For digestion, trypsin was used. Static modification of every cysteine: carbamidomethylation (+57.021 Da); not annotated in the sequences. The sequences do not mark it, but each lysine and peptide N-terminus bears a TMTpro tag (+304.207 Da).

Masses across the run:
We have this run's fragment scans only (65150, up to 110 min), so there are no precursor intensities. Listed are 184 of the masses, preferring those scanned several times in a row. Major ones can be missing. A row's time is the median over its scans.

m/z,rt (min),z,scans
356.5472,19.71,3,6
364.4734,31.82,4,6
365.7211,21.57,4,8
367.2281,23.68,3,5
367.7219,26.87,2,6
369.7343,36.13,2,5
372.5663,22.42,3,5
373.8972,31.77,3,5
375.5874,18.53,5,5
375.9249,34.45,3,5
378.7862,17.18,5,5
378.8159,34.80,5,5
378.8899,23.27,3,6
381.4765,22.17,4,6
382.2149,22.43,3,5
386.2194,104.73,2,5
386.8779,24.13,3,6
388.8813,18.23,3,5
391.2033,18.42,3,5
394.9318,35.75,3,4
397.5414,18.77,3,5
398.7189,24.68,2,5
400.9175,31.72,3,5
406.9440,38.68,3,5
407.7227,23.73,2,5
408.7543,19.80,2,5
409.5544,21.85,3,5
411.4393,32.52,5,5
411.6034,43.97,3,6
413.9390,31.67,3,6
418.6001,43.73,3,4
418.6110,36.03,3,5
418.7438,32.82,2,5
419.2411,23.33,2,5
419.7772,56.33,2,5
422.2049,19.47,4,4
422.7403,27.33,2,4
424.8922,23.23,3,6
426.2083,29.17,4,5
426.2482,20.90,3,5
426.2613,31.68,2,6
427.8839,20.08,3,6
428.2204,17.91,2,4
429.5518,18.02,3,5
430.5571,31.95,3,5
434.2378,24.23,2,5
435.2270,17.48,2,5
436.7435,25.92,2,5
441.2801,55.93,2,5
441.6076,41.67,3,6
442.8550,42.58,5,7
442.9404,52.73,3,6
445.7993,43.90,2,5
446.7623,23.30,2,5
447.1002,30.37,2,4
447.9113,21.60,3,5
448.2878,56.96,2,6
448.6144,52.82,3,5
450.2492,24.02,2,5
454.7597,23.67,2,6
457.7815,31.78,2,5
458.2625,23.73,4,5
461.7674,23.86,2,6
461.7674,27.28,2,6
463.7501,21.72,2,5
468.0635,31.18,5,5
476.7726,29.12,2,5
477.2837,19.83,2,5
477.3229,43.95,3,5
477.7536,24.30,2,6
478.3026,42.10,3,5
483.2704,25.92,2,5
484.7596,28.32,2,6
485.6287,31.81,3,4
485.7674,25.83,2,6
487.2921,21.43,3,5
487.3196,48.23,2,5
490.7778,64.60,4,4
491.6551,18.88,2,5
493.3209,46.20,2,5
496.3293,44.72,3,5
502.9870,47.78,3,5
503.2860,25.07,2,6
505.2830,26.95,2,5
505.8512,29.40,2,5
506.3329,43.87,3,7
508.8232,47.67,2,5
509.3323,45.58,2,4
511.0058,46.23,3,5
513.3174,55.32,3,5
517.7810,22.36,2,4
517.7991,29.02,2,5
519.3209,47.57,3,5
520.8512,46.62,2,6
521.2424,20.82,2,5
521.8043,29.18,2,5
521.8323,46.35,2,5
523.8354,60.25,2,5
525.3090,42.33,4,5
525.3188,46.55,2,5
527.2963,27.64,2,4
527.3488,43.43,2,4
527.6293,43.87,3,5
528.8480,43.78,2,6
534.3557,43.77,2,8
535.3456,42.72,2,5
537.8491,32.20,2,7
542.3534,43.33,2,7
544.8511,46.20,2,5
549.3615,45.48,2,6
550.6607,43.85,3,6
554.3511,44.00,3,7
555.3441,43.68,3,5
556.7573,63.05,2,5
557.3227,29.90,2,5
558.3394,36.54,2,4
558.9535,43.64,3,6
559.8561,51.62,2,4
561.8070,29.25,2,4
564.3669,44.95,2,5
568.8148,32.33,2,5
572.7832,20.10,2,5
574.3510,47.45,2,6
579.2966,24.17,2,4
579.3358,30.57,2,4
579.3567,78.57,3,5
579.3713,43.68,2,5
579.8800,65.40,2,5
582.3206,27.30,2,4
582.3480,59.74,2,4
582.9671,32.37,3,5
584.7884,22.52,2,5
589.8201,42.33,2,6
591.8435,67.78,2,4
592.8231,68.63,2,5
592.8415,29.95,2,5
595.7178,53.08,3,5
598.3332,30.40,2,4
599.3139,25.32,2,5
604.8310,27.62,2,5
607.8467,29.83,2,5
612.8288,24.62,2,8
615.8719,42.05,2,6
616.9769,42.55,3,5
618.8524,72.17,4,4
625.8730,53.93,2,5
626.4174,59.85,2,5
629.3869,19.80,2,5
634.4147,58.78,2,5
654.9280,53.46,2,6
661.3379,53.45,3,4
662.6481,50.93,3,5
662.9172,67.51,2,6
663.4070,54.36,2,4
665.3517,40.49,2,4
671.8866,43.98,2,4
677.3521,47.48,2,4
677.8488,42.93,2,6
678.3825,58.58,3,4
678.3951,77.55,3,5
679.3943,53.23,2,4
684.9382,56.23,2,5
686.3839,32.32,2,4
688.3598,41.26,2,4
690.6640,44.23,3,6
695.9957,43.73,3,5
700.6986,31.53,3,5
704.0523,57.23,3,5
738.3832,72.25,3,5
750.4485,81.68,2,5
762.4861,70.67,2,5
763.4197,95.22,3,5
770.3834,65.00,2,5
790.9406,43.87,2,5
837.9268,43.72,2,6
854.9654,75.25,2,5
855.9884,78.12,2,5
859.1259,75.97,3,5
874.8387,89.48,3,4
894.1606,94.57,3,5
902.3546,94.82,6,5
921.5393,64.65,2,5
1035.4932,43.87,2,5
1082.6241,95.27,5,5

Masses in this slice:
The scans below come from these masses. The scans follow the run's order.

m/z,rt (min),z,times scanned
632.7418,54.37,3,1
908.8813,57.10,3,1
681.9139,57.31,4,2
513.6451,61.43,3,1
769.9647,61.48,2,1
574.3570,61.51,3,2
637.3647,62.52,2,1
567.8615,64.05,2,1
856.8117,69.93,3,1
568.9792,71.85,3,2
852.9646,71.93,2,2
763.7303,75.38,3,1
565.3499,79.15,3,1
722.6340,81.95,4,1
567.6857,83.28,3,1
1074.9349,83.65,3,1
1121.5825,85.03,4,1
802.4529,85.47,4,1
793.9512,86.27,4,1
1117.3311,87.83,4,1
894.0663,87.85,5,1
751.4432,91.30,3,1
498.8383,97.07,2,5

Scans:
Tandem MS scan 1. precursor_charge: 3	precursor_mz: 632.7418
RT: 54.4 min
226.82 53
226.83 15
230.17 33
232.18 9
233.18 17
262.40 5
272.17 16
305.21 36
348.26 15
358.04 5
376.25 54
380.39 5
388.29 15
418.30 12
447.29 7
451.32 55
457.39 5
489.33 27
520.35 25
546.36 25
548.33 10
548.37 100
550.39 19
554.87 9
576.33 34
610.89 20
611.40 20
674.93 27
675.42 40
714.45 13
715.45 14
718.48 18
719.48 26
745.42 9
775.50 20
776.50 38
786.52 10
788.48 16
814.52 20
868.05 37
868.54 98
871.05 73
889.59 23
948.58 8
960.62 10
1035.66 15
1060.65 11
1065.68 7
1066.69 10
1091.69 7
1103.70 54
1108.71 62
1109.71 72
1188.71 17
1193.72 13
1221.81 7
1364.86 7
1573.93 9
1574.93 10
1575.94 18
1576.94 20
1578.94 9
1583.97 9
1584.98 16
Putative peptide: AAEVLKQPK (high)
Interpreted peaks: 305.21 (whole tag), 348.26 (a1), 376.25 (b1), 447.29 (b2), 451.32 (y1), 546.36 (y4-17(2+)), 548.37 (y2), 554.87 (y4(2+)), 576.33 (b3), 610.89 (b6(2+)), 674.93 (b7(2+)), 714.45 (b8-18(2+)), 788.48 (b5), 1221.81 (y5)

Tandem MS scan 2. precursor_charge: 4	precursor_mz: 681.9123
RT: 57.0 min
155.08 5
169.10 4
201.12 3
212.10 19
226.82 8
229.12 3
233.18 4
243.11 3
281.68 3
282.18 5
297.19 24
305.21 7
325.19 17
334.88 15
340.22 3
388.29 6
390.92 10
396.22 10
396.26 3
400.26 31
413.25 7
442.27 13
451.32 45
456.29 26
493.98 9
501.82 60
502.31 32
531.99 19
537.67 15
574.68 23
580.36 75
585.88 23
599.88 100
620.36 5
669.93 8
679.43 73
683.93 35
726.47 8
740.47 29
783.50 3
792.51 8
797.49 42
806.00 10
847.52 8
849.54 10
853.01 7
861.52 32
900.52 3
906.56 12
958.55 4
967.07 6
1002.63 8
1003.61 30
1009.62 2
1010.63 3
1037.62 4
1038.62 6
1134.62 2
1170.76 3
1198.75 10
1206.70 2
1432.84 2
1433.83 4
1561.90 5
Putative peptide: HQKPVPALNQPGGIVEK (high)
Interpreted peaks: 155.08 (int. PG), 169.10 (int. PA), 201.12 (int. VE-28), 212.10 (int. PGG), 229.12 (int. VE), 243.11 (int. NQ), 281.68 (y2-18(2+)), 282.18 (int. PAL), 305.21 (whole tag), 325.19 (int. PGGI), 334.88 (b3(3+)), 340.22 (y3(2+)), 396.22 (int. PALN), 400.26 (b5(3+)), 442.27 (b1), 451.32 (y1), 456.29 (b7(3+)), 493.98 (b8(3+)), 501.82 (b3(2+)), 531.99 (b9(3+)), 574.68 (b10(3+)), 580.36 (y2), 599.88 (b5(2+)), 679.43 (y3), 683.93 (b7(2+)), 740.47 (b8(2+)), 792.51 (y4), 797.49 (b9(2+)), 849.54 (y5), 853.01 (b10-17(2+)), 861.52 (b10(2+)), 906.56 (y6), 958.55 (b13-17(2+)), 967.07 (b13(2+)), 1002.63 (b3), 1003.61 (y7), 1170.76 (a5), 1198.75 (b5)

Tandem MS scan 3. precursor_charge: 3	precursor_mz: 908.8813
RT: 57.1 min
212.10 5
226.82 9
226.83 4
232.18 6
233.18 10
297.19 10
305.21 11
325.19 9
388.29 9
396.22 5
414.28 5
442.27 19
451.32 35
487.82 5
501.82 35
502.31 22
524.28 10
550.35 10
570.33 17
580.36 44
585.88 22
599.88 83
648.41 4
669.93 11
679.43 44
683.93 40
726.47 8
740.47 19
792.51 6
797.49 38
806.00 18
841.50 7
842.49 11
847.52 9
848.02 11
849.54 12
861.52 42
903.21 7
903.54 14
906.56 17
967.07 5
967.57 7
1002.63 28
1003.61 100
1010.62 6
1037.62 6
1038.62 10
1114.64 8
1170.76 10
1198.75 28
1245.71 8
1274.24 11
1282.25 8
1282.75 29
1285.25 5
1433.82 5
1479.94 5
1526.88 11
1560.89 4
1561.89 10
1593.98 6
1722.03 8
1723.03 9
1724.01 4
Same neutral mass as scan 2, at another charge and at about the same time. Shared peaks include scan 2's b13(2+), y1, y2, y3, y4, y5, y6 and y7.
Putative peptide: HQKPVPALNQPGGIVEK (high)
Interpreted peaks: 212.10 (int. PGG), 305.21 (whole tag), 325.19 (int. PGGI), 396.22 (int. PALN), 414.28 (a1), 442.27 (b1), 451.32 (y1), 501.82 (b3(2+)), 502.31 (y7(2+)), 524.28 (int. PALNQ), 550.35 (b4(2+)), 570.33 (b2), 580.36 (y2), 599.88 (b5(2+)), 648.41 (b6(2+)), 679.43 (y3), 683.93 (b7(2+)), 740.47 (b8(2+)), 792.51 (y4), 797.49 (b9(2+)), 849.54 (y5), 861.52 (b10(2+)), 903.21 (precursor-17(3+)), 903.54 (precursor-17(3+) 13C), 906.56 (y6), 967.07 (b13(2+)), 967.57 (b13(2+) 13C), 1002.63 (b3), 1003.61 (y7), 1114.64 (y8-17), 1170.76 (a5), 1198.75 (b5), 1245.71 (y9), 1479.94 (b8), 1526.88 (y12), 1593.98 (b9), 1722.03 (b10), 1723.03 (b10 13C)

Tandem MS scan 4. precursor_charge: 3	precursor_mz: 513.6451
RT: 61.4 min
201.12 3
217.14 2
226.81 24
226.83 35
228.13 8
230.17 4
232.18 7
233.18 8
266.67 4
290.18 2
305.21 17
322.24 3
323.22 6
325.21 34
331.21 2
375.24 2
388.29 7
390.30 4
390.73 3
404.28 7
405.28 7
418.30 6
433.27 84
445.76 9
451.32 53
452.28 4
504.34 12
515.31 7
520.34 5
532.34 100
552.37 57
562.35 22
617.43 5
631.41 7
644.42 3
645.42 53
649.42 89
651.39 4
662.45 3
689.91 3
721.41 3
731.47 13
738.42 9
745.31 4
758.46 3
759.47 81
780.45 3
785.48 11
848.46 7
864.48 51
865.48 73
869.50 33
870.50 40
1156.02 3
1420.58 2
Putative peptide: QVLNMPTK (high)
Interpreted peaks: 228.13 (int. LN), 305.21 (whole tag), 325.21 (y3(2+)), 390.73 (y4(2+)), 405.28 (a1), 433.27 (b1), 451.32 (y1), 504.34 (a2), 515.31 (b2-17), 532.34 (b2), 552.37 (y2), 617.43 (a3), 631.41 (y3-18), 645.42 (b3), 649.42 (y3), 731.47 (a4), 759.47 (b4), 780.45 (y4)

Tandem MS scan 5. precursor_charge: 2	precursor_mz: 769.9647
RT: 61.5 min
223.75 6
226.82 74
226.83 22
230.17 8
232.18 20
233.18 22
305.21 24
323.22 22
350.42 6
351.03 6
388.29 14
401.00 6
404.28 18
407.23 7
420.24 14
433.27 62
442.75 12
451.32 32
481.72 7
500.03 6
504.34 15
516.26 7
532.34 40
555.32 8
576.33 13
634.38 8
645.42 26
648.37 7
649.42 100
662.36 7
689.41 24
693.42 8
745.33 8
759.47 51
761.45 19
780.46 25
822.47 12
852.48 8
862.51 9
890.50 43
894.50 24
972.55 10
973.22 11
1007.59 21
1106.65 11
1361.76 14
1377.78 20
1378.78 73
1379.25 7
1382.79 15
Same neutral mass as scan 4, in a different charge state and at about the same time. Recurring here: scan 4's b1, b2, b3, b4, y1, y3 and y4.
Putative peptide: QVLNMPTK (high)
Interpreted peaks: 305.21 (whole tag), 433.27 (b1), 451.32 (y1), 504.34 (a2), 532.34 (b2), 645.42 (b3), 649.42 (y3), 759.47 (b4), 761.45 (precursor-17(2+)), 780.46 (y4), 862.51 (a5), 890.50 (b5), 894.50 (y5), 1007.59 (y6), 1106.65 (y7)

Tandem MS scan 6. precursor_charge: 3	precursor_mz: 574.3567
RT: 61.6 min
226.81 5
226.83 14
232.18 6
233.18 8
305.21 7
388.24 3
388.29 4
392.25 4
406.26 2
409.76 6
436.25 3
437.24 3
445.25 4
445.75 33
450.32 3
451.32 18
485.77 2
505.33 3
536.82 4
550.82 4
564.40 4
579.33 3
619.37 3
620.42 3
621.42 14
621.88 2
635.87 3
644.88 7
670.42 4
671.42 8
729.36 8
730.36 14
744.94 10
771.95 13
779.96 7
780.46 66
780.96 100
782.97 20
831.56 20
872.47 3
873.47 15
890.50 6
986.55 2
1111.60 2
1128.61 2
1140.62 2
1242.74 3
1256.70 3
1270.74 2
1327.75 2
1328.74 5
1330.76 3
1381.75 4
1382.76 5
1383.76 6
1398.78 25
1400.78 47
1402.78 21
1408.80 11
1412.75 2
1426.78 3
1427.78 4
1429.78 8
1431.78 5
Putative peptide: SLNRDPLGLK (high)
Interpreted peaks: 305.21 (whole tag), 388.24 (b4(2+)), 392.25 (b1), 437.24 (b5-17(2+)), 445.75 (b5(2+)), 451.32 (y1), 485.77 (b6-17(2+)), 505.33 (b2), 550.82 (b7(2+)), 564.40 (y2), 579.33 (b8(2+)), 619.37 (b3), 621.42 (y3), 635.87 (b9(2+)), 831.56 (y5), 873.47 (b5-17), 890.50 (b5), 1140.62 (b8-17), 1242.74 (a9), 1270.74 (b9)

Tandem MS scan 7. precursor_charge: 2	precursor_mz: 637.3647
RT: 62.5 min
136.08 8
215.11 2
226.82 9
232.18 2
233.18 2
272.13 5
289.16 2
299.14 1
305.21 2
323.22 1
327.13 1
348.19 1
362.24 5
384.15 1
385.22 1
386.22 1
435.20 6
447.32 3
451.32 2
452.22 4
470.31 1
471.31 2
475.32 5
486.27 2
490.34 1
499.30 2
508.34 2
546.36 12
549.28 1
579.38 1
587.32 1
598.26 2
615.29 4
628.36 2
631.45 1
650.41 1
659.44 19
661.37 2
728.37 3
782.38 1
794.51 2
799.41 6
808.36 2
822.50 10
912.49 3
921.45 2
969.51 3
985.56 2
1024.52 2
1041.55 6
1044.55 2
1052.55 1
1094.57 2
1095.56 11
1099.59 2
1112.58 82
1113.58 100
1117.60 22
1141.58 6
Putative peptide: GIALYYGGR (high)
Interpreted peaks: 136.08 (Imm-Y), 215.11 (y2-17), 272.13 (y3-17), 289.16 (y3), 305.21 (whole tag), 348.19 (int. ALY), 362.24 (b1), 384.15 (int. YYG), 435.20 (y4-17), 447.32 (a2), 452.22 (y4), 475.32 (b2), 546.36 (b3), 598.26 (y5-17), 615.29 (y5), 628.36 (precursor-18(2+)), 631.45 (a4), 659.44 (b4), 728.37 (y6), 782.38 (y7-17), 794.51 (a5), 799.41 (y7), 822.50 (b5), 912.49 (y8), 985.56 (b6)

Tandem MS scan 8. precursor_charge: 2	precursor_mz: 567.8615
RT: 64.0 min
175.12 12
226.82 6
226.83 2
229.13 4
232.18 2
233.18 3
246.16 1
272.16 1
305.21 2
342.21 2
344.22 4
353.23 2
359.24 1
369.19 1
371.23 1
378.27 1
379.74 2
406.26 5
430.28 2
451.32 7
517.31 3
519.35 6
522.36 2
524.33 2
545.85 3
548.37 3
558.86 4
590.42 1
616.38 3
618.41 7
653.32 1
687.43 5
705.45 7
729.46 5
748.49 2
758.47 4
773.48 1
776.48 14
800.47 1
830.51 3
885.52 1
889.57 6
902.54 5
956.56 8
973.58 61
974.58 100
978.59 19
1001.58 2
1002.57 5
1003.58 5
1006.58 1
Putative peptide: TLVSALAR (high)
Interpreted peaks: 175.12 (y1), 229.13 (y2-17), 246.16 (y2), 272.16 (int. SAL), 305.21 (whole tag), 342.21 (y3-17), 359.24 (y3), 371.23 (int. LVSA), 378.27 (a1), 406.26 (b1), 430.28 (y4), 517.31 (y5), 519.35 (b2), 558.86 (precursor-18(2+)), 590.42 (a3), 616.38 (y6), 618.41 (b3), 687.43 (b4-18), 705.45 (b4), 729.46 (y7), 748.49 (a5), 758.47 (b5-18), 776.48 (b5), 889.57 (b6)

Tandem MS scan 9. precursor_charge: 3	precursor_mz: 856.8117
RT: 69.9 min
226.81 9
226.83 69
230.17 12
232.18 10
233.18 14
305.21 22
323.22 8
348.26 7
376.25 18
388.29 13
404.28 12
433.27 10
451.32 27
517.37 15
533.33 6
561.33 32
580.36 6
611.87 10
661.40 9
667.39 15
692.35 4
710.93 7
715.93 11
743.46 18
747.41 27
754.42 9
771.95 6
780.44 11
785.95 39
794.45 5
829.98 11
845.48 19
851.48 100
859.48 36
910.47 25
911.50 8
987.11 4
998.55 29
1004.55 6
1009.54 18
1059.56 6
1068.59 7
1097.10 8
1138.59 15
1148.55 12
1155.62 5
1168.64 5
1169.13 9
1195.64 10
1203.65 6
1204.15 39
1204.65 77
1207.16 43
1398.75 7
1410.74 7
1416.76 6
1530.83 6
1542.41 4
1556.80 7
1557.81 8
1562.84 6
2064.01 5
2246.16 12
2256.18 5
Putative peptide: AGQWYVEKFPSSEK (high)
Interpreted peaks: 305.21 (whole tag), 348.26 (a1), 376.25 (b1), 433.27 (b2), 451.32 (y1), 533.33 (a3), 561.33 (b3), 580.36 (y2), 667.39 (y3), 715.93 (y7(2+)), 747.41 (b4), 754.42 (y4), 780.44 (y8(2+)), 785.95 (b8(2+)), 829.98 (y9(2+)), 851.48 (y5), 859.48 (b9(2+)), 910.47 (b5), 998.55 (y6), 1004.55 (y11(2+)), 1009.54 (b6), 1059.56 (b13(2+)), 1068.59 (y12(2+)), 1097.10 (y13(2+)), 1138.59 (b7)

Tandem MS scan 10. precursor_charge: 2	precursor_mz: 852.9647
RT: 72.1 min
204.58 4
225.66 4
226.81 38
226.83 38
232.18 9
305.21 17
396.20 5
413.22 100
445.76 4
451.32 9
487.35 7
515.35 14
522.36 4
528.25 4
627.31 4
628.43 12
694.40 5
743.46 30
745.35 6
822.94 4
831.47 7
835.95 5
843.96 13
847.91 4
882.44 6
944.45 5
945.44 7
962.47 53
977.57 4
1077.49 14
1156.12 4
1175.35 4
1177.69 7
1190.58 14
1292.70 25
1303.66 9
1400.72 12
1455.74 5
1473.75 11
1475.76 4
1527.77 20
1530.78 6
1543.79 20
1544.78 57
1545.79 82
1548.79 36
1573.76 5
Putative peptide: PLLDSFTVDHTR (high)
Interpreted peaks: 305.21 (whole tag), 396.20 (y3-17), 413.22 (y3), 487.35 (a2), 515.35 (b2), 528.25 (y4), 627.31 (y5), 628.43 (b3), 743.46 (b4), 843.96 (precursor-18(2+)), 944.45 (y8-18), 945.44 (y8-17), 962.47 (y8), 977.57 (b6), 1077.49 (y9), 1177.69 (b8), 1190.58 (y10), 1292.70 (b9), 1303.66 (y11)

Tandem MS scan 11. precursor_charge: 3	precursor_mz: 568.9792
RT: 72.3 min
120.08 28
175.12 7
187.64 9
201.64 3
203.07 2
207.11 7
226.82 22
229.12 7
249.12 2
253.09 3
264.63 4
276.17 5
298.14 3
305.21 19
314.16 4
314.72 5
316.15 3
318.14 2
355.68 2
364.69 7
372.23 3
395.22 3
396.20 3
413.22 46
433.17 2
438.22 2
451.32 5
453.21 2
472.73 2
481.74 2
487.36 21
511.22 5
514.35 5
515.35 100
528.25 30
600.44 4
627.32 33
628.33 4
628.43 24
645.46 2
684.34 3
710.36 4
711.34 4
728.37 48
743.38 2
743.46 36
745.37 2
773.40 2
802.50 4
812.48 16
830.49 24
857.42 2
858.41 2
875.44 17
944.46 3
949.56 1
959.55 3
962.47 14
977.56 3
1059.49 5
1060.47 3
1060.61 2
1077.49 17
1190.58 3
Same neutral mass as scan 10, at another charge and at about the same time. Shared peaks include that scan's b4, b6, y3, y4, y5, y8, y9 and y10.
Putative peptide: PLLDSFTVDHTR (high)
Interpreted peaks: 120.08 (Imm-F), 175.12 (y1), 203.07 (int. DS), 229.12 (int. LD), 249.12 (int. FT), 253.09 (int. DH), 264.63 (y4(2+)), 276.17 (y2), 298.14 (int. LDS-18), 305.21 (whole tag), 314.16 (y5(2+)), 316.15 (int. LDS), 355.68 (y6-18(2+)), 364.69 (y6(2+)), 395.22 (y3-18), 396.20 (y3-17), 413.22 (y3), 438.22 (y7(2+)), 453.21 (int. TVDH), 472.73 (y8-18(2+)), 481.74 (y8(2+)), 487.36 (a2), 511.22 (y4-17), 515.35 (b2), 528.25 (y4), 600.44 (a3), 627.32 (y5), 628.43 (b3), 710.36 (y6-18), 711.34 (y6-17), 728.37 (y6), 743.46 (b4), 802.50 (a5), 812.48 (b5-18), 830.49 (b5), 857.42 (y7-18), 858.41 (y7-17), 875.44 (y7), 944.46 (y8-18), 949.56 (a6), 959.55 (b6-18), 962.47 (y8), 977.56 (b6), 1059.49 (y9-18), 1060.47 (y9-17), 1060.61 (b7-18), 1077.49 (y9), 1190.58 (y10)

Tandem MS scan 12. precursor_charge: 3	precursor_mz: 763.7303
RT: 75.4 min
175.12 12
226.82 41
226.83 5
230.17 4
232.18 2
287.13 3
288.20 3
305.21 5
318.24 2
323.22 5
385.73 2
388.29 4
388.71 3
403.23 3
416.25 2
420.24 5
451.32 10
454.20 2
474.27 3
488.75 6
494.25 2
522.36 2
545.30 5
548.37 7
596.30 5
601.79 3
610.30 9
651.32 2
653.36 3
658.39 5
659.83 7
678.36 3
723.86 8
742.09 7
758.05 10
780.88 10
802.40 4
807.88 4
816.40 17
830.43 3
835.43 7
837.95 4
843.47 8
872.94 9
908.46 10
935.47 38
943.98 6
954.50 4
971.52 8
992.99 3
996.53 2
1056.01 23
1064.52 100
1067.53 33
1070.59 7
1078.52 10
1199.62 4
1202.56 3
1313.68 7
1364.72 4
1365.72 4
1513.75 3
Putative peptide: DAERAENEVQNALAAVER (high)
Interpreted peaks: 175.12 (y1), 287.13 (y2-17), 305.21 (whole tag), 388.71 (b4(2+)), 403.23 (y3), 420.24 (b1), 474.27 (y4), 488.75 (b6(2+)), 545.30 (y5), 601.79 (b8-17(2+)), 610.30 (b8(2+)), 651.32 (b9-17(2+)), 658.39 (y6), 659.83 (b9(2+)), 723.86 (b10(2+)), 758.05 (precursor-17(3+)), 780.88 (b11(2+)), 807.88 (b12-17(2+)), 816.40 (b12(2+)), 830.43 (b5-17), 835.43 (y15(2+)), 843.47 (y8), 872.94 (b13(2+)), 908.46 (b14(2+)), 935.47 (y17(2+)), 943.98 (b15(2+)), 954.50 (y9-17), 971.52 (y9), 1070.59 (y10), 1199.62 (y11), 1202.56 (b8-17), 1313.68 (y12), 1513.75 (y14)

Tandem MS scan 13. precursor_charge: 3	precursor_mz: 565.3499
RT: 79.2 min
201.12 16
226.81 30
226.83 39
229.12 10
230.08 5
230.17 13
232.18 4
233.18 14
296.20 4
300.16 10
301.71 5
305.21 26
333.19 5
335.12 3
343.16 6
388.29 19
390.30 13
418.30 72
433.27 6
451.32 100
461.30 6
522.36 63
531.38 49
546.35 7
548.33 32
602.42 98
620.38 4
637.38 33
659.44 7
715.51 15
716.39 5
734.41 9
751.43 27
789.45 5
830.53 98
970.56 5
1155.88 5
Putative peptide: IIAIDINDAK (high)
Interpreted peaks: 201.12 (int. ID-28), 229.12 (int. ID), 230.08 (int. ND), 300.16 (int. AID), 305.21 (whole tag), 343.16 (int. DIN), 390.30 (a1), 418.30 (b1), 451.32 (y1), 522.36 (y2), 531.38 (b2), 602.42 (b3), 637.38 (y3), 715.51 (b4), 734.41 (y4-17), 751.43 (y4), 830.53 (b5)

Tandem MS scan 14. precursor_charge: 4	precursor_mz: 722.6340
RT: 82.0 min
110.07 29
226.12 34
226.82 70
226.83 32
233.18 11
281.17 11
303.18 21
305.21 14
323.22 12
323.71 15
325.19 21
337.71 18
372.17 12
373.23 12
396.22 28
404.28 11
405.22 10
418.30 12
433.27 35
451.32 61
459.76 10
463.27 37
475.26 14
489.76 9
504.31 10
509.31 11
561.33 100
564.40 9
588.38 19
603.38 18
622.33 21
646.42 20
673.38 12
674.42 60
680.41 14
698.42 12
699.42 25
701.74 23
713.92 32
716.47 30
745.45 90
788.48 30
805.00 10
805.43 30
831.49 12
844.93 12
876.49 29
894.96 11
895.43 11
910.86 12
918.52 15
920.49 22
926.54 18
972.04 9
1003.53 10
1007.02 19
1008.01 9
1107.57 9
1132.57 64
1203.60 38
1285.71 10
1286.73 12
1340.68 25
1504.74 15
Putative peptide: QAGIAMPQVAIYHAPDINAFATGAR (high)
Interpreted peaks: 110.07 (Imm-H), 303.18 (y3), 305.21 (whole tag), 325.19 (int. PQV), 372.17 (int. YHA), 396.22 (int. PQVA), 433.27 (b1), 475.26 (y5), 504.31 (b2), 509.31 (int. PQVAI), 561.33 (b3), 622.33 (y6), 646.42 (a4), 674.42 (b4), 745.45 (b5), 876.49 (b6), 920.49 (y9), 1132.57 (y11), 1203.60 (y12), 1340.68 (y13)

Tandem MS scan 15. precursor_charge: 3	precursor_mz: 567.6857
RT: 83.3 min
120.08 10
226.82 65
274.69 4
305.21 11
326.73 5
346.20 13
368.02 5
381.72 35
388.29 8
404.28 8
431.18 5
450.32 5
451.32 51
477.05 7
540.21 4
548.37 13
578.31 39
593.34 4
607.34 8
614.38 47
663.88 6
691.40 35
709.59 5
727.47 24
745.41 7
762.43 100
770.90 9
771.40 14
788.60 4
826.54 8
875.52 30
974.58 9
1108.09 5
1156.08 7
Putative peptide: SAN[Deamidated]IALVLYK (fairly high)
Interpreted peaks: 305.21 (whole tag), 451.32 (y1), 578.31 (b3), 614.38 (y2), 691.40 (b4), 727.47 (y3), 745.41 (b5-17), 762.43 (b5), 826.54 (y4), 875.52 (b6), 974.58 (b7)

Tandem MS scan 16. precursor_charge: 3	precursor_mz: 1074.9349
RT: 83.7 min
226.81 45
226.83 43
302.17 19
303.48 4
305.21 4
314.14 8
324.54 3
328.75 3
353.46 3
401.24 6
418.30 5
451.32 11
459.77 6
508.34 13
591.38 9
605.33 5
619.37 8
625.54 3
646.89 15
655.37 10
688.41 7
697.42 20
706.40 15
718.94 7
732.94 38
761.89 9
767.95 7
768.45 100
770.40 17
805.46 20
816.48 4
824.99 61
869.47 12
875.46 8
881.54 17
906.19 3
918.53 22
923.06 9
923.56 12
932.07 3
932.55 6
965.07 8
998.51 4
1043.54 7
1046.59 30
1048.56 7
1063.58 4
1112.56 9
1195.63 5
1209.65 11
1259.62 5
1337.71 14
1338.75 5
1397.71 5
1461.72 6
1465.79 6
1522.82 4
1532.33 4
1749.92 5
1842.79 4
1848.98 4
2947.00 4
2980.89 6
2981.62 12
Putative peptide: LKEAQNTAALLTTFNEVDM[Oxidation]GK (high)
Interpreted peaks: 305.21 (whole tag), 314.14 (int. AQN), 418.30 (b1), 451.32 (y1), 508.34 (y2), 591.38 (y3-64), 646.89 (b6(2+)), 655.37 (y3), 688.41 (b7-18(2+)), 697.42 (b7(2+)), 706.40 (y4-64), 732.94 (b8(2+)), 768.45 (b9(2+)), 770.40 (y4), 816.48 (b10-17(2+)), 824.99 (b10(2+)), 869.47 (y5), 881.54 (b11(2+)), 923.06 (b12-18(2+)), 923.56 (b12-17(2+)), 932.07 (b12(2+)), 998.51 (y6), 1048.56 (y7-64), 1112.56 (y7), 1195.63 (y8-64), 1259.62 (y8), 1461.72 (y10)

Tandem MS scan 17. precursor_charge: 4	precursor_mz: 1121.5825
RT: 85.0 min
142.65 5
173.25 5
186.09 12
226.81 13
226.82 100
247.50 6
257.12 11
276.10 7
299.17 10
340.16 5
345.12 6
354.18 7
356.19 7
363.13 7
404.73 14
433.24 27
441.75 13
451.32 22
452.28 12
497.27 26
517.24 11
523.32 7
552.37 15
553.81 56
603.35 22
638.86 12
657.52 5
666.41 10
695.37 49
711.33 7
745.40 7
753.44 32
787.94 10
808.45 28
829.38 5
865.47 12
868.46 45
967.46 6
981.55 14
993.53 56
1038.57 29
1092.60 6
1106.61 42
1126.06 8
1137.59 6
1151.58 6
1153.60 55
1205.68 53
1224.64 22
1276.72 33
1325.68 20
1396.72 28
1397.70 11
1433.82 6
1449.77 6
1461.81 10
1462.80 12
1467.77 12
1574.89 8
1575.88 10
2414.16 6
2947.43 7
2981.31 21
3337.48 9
Putative peptide: FAGDLGQLVAGQIM[Oxidation]QSPAGQTQQGQALAATAN[Deamidated]GIDSNTK (fairly high); FAGDLGQLVAGQIMQSP[Oxidation]AGQTQQGQALAATAN[Deamidated]GIDSNTK (very low)
Interpreted peaks (best match): 186.09 (int. GQ), 257.12 (int. QQ), 276.10 (int. M[Oxidation]Q), 299.17 (int. LGQ), 345.12 (int. M[Oxidation]QS-18), 354.18 (int. PAGQ), 356.19 (int. VAGQ), 363.13 (int. M[Oxidation]QS), 451.32 (y1), 452.28 (b1), 517.24 (int. QIM[Oxidation]Q), 523.32 (b2), 552.37 (y2), 666.41 (y3), 695.37 (b4), 753.44 (y4), 808.45 (b5), 865.47 (b6), 868.46 (y5), 981.55 (y6), 993.53 (b7), 1038.57 (y7), 1106.61 (b8), 1153.60 (y8), 1205.68 (b9), 1224.64 (y9), 1276.72 (b10), 1325.68 (y10), 1396.72 (y11), 1461.81 (b12), 1467.77 (y12), 1574.89 (b13), 1575.88 (b13 13C)

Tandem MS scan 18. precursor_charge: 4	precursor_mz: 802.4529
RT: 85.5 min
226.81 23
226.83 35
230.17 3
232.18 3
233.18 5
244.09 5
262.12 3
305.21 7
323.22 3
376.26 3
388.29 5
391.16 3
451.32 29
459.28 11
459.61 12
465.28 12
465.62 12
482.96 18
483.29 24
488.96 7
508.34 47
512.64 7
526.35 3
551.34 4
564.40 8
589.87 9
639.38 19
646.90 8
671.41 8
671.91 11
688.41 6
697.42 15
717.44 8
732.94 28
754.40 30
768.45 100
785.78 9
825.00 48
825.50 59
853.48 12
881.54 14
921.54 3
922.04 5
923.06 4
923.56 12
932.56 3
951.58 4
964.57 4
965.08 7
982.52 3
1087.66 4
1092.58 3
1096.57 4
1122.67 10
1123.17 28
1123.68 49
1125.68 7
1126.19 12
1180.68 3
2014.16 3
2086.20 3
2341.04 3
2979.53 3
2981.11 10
Compared with scan 16, the neutral mass is about 16.00 Da lighter. The peaks in common include scan 16's b6(2+), b7(2+), b8(2+), b9(2+), b10(2+), b11(2+), y1 and y2. Moved by the same mass: that scan's y3 to 639.38, y4 to 754.40, y5 to 853.48, y6 to 982.52, y7 to 1096.57.
Putative peptide: LKEAQNTAALLTTFNEVDMGK (high)
Interpreted peaks: 244.09 (int. NE), 262.12 (int. FN), 305.21 (whole tag), 391.16 (int. FNE), 451.32 (y1), 508.34 (y2), 589.87 (b5(2+)), 639.38 (y3), 646.90 (b6(2+)), 688.41 (b7-18(2+)), 697.42 (b7(2+)), 732.94 (b8(2+)), 754.40 (y4), 768.45 (b9(2+)), 825.00 (b10(2+)), 825.50 (b10(2+) 13C), 853.48 (y5), 881.54 (b11(2+)), 923.06 (b12-18(2+)), 923.56 (b12-17(2+)), 982.52 (y6), 1096.57 (y7)

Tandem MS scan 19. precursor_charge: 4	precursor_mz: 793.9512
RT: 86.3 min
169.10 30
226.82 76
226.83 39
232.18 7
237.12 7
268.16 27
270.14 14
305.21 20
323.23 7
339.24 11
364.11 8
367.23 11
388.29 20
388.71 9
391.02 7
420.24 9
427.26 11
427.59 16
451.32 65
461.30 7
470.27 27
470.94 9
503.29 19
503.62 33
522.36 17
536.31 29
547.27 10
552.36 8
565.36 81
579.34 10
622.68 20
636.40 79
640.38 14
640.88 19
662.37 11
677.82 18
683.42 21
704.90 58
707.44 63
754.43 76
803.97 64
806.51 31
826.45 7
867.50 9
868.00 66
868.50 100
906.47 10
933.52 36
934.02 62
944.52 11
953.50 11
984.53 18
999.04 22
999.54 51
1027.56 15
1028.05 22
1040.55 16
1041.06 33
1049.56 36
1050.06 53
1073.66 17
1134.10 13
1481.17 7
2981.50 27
Putative peptide: DIEGGAKEVVQMMTPAVVAANK picked at isotope +2 (high)
Interpreted peaks: 169.10 (int. PA), 268.16 (int. PAV), 270.14 (int. TPA), 305.21 (whole tag), 367.23 (int. PAVV), 420.24 (b1), 451.32 (y1), 565.36 (y2), 636.40 (y3), 640.38 (b7(2+)), 640.88 (b7(2+) 13C), 662.37 (b3), 704.90 (b8(2+)), 707.44 (y4), 754.43 (b9(2+)), 803.97 (b10(2+)), 806.51 (y5), 868.00 (b11(2+)), 868.50 (b11(2+) 13C), 933.52 (b12(2+)), 934.02 (b12(2+) 13C), 999.04 (b13(2+)), 999.54 (b13(2+) 13C), 1040.55 (b14-18(2+)), 1041.06 (b14-18(2+) 13C), 1049.56 (b14(2+)), 1050.06 (b14(2+) 13C), 1073.66 (y8)

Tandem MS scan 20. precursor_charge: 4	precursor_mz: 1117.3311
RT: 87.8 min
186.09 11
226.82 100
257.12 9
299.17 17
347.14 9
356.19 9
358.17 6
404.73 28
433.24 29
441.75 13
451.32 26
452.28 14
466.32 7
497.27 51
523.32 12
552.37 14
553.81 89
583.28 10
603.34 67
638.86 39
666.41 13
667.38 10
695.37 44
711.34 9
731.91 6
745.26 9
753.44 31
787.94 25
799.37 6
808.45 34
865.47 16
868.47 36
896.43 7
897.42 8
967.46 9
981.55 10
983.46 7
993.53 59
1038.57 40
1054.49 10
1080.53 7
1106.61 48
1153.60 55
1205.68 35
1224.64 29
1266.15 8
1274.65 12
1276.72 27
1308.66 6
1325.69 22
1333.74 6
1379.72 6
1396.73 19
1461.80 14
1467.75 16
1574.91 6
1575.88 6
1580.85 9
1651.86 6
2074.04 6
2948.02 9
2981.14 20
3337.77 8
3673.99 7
Compared with scan 17, this peptide measures about 17.01 Da lighter. Shared peaks include that scan's b12, y1, y2, y3, y4, y5, y6 and y7.
Putative peptide: FAGDLGQLVAGQIMQSPAGQTQQGQALAATANGIDSNTK (high)
Interpreted peaks: 257.12 (int. AGQ), 299.17 (int. LGQ), 347.14 (int. MQS), 356.19 (int. VAGQ), 358.17 (int. QTQ), 451.32 (y1), 452.28 (b1), 523.32 (b2), 552.37 (y2), 583.28 (int. PAGQTQ), 666.41 (y3), 695.37 (b4), 753.44 (y4), 808.45 (b5), 865.47 (b6), 868.47 (y5), 981.55 (y6), 993.53 (b7), 1038.57 (y7), 1106.61 (b8), 1205.68 (b9), 1276.72 (b10), 1308.66 (y24-17(2+)), 1333.74 (b11), 1461.80 (b12)

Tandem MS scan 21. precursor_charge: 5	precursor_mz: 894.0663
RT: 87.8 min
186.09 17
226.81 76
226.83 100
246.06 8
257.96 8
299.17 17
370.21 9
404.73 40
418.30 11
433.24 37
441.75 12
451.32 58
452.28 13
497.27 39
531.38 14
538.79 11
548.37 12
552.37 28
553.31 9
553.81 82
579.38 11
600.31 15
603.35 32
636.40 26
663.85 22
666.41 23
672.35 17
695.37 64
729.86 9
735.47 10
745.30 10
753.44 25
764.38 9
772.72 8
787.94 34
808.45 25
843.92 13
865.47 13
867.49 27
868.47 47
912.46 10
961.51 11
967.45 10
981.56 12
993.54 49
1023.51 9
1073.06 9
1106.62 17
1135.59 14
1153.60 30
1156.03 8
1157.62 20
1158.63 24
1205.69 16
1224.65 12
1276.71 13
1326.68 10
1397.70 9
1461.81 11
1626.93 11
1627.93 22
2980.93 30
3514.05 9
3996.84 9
Same neutral mass as scan 20, at another charge and at about the same time. Shared peaks include that scan's b10, b12, y1, y2, y3, y4, y5 and y6.
Putative peptide: FAGDLGQLVAGQIMQSPAGQTQQGQALAATANGIDSNTK (fairly high)
Interpreted peaks: 299.17 (int. LGQ), 370.21 (int. AGQI), 451.32 (y1), 452.28 (b1), 552.37 (y2), 666.41 (y3), 695.37 (b4), 753.44 (y4), 808.45 (b5), 865.47 (b6), 868.47 (y5), 981.56 (y6), 993.54 (b7), 1106.62 (b8), 1135.59 (y8-17), 1205.69 (b9), 1276.71 (b10), 1461.81 (b12)

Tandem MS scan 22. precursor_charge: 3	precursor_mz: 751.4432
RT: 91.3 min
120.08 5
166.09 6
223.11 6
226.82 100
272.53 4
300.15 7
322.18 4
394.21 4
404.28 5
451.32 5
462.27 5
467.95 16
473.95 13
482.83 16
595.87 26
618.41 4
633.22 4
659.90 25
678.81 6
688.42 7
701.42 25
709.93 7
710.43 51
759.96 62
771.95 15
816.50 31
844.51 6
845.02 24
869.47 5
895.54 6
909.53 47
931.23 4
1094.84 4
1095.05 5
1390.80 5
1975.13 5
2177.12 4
Putative peptide: LKNPEQTVLGEIVGF (high)
Interpreted peaks: 120.08 (Imm-F), 166.09 (y1), 223.11 (y2), 300.15 (int. LGE), 322.18 (y3), 482.83 (b3(2+)), 595.87 (b5(2+)), 659.90 (b6(2+)), 701.42 (b7-18(2+)), 710.43 (b7(2+)), 759.96 (b8(2+)), 816.50 (b9(2+)), 845.02 (b10(2+)), 909.53 (b11(2+))

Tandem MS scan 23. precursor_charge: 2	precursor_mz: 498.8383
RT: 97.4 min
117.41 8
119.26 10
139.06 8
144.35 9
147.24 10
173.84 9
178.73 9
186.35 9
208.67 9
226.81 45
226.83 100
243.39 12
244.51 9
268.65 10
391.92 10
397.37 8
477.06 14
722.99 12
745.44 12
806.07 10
Putative peptide: not identified

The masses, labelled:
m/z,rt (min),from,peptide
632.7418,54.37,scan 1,AAEVLKQPK
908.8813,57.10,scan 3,HQKPVPALNQPGGIVEK
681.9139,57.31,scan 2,HQKPVPALNQPGGIVEK
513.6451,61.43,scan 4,QVLNMPTK
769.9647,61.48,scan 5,QVLNMPTK
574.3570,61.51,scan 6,SLNRDPLGLK
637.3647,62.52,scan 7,GIALYYGGR
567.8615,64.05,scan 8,TLVSALAR
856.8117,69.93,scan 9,AGQWYVEKFPSSEK
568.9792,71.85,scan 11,PLLDSFTVDHTR
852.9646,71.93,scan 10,PLLDSFTVDHTR
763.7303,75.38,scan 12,DAERAENEVQNALAAVER
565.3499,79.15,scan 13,IIAIDINDAK
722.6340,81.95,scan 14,QAGIAMPQVAIYHAPDINAFATGAR
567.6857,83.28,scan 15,SAN[Deamidated]IALVLYK
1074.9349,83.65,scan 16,LKEAQNTAALLTTFNEVDM[Oxidation]GK
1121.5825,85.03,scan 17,FAGDLGQLVAGQIM[Oxidation]QSPAGQTQQGQALAATAN[Deamidated]GIDSNTK (site uncertain)
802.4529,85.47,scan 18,LKEAQNTAALLTTFNEVDMGK
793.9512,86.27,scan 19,DIEGGAKEVVQMMTPAVVAANK picked at isotope +2
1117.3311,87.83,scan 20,FAGDLGQLVAGQIMQSPAGQTQQGQALAATANGIDSNTK
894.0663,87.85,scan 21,FAGDLGQLVAGQIMQSPAGQTQQGQALAATANGIDSNTK
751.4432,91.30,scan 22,LKNPEQTVLGEIVGF
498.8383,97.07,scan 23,no label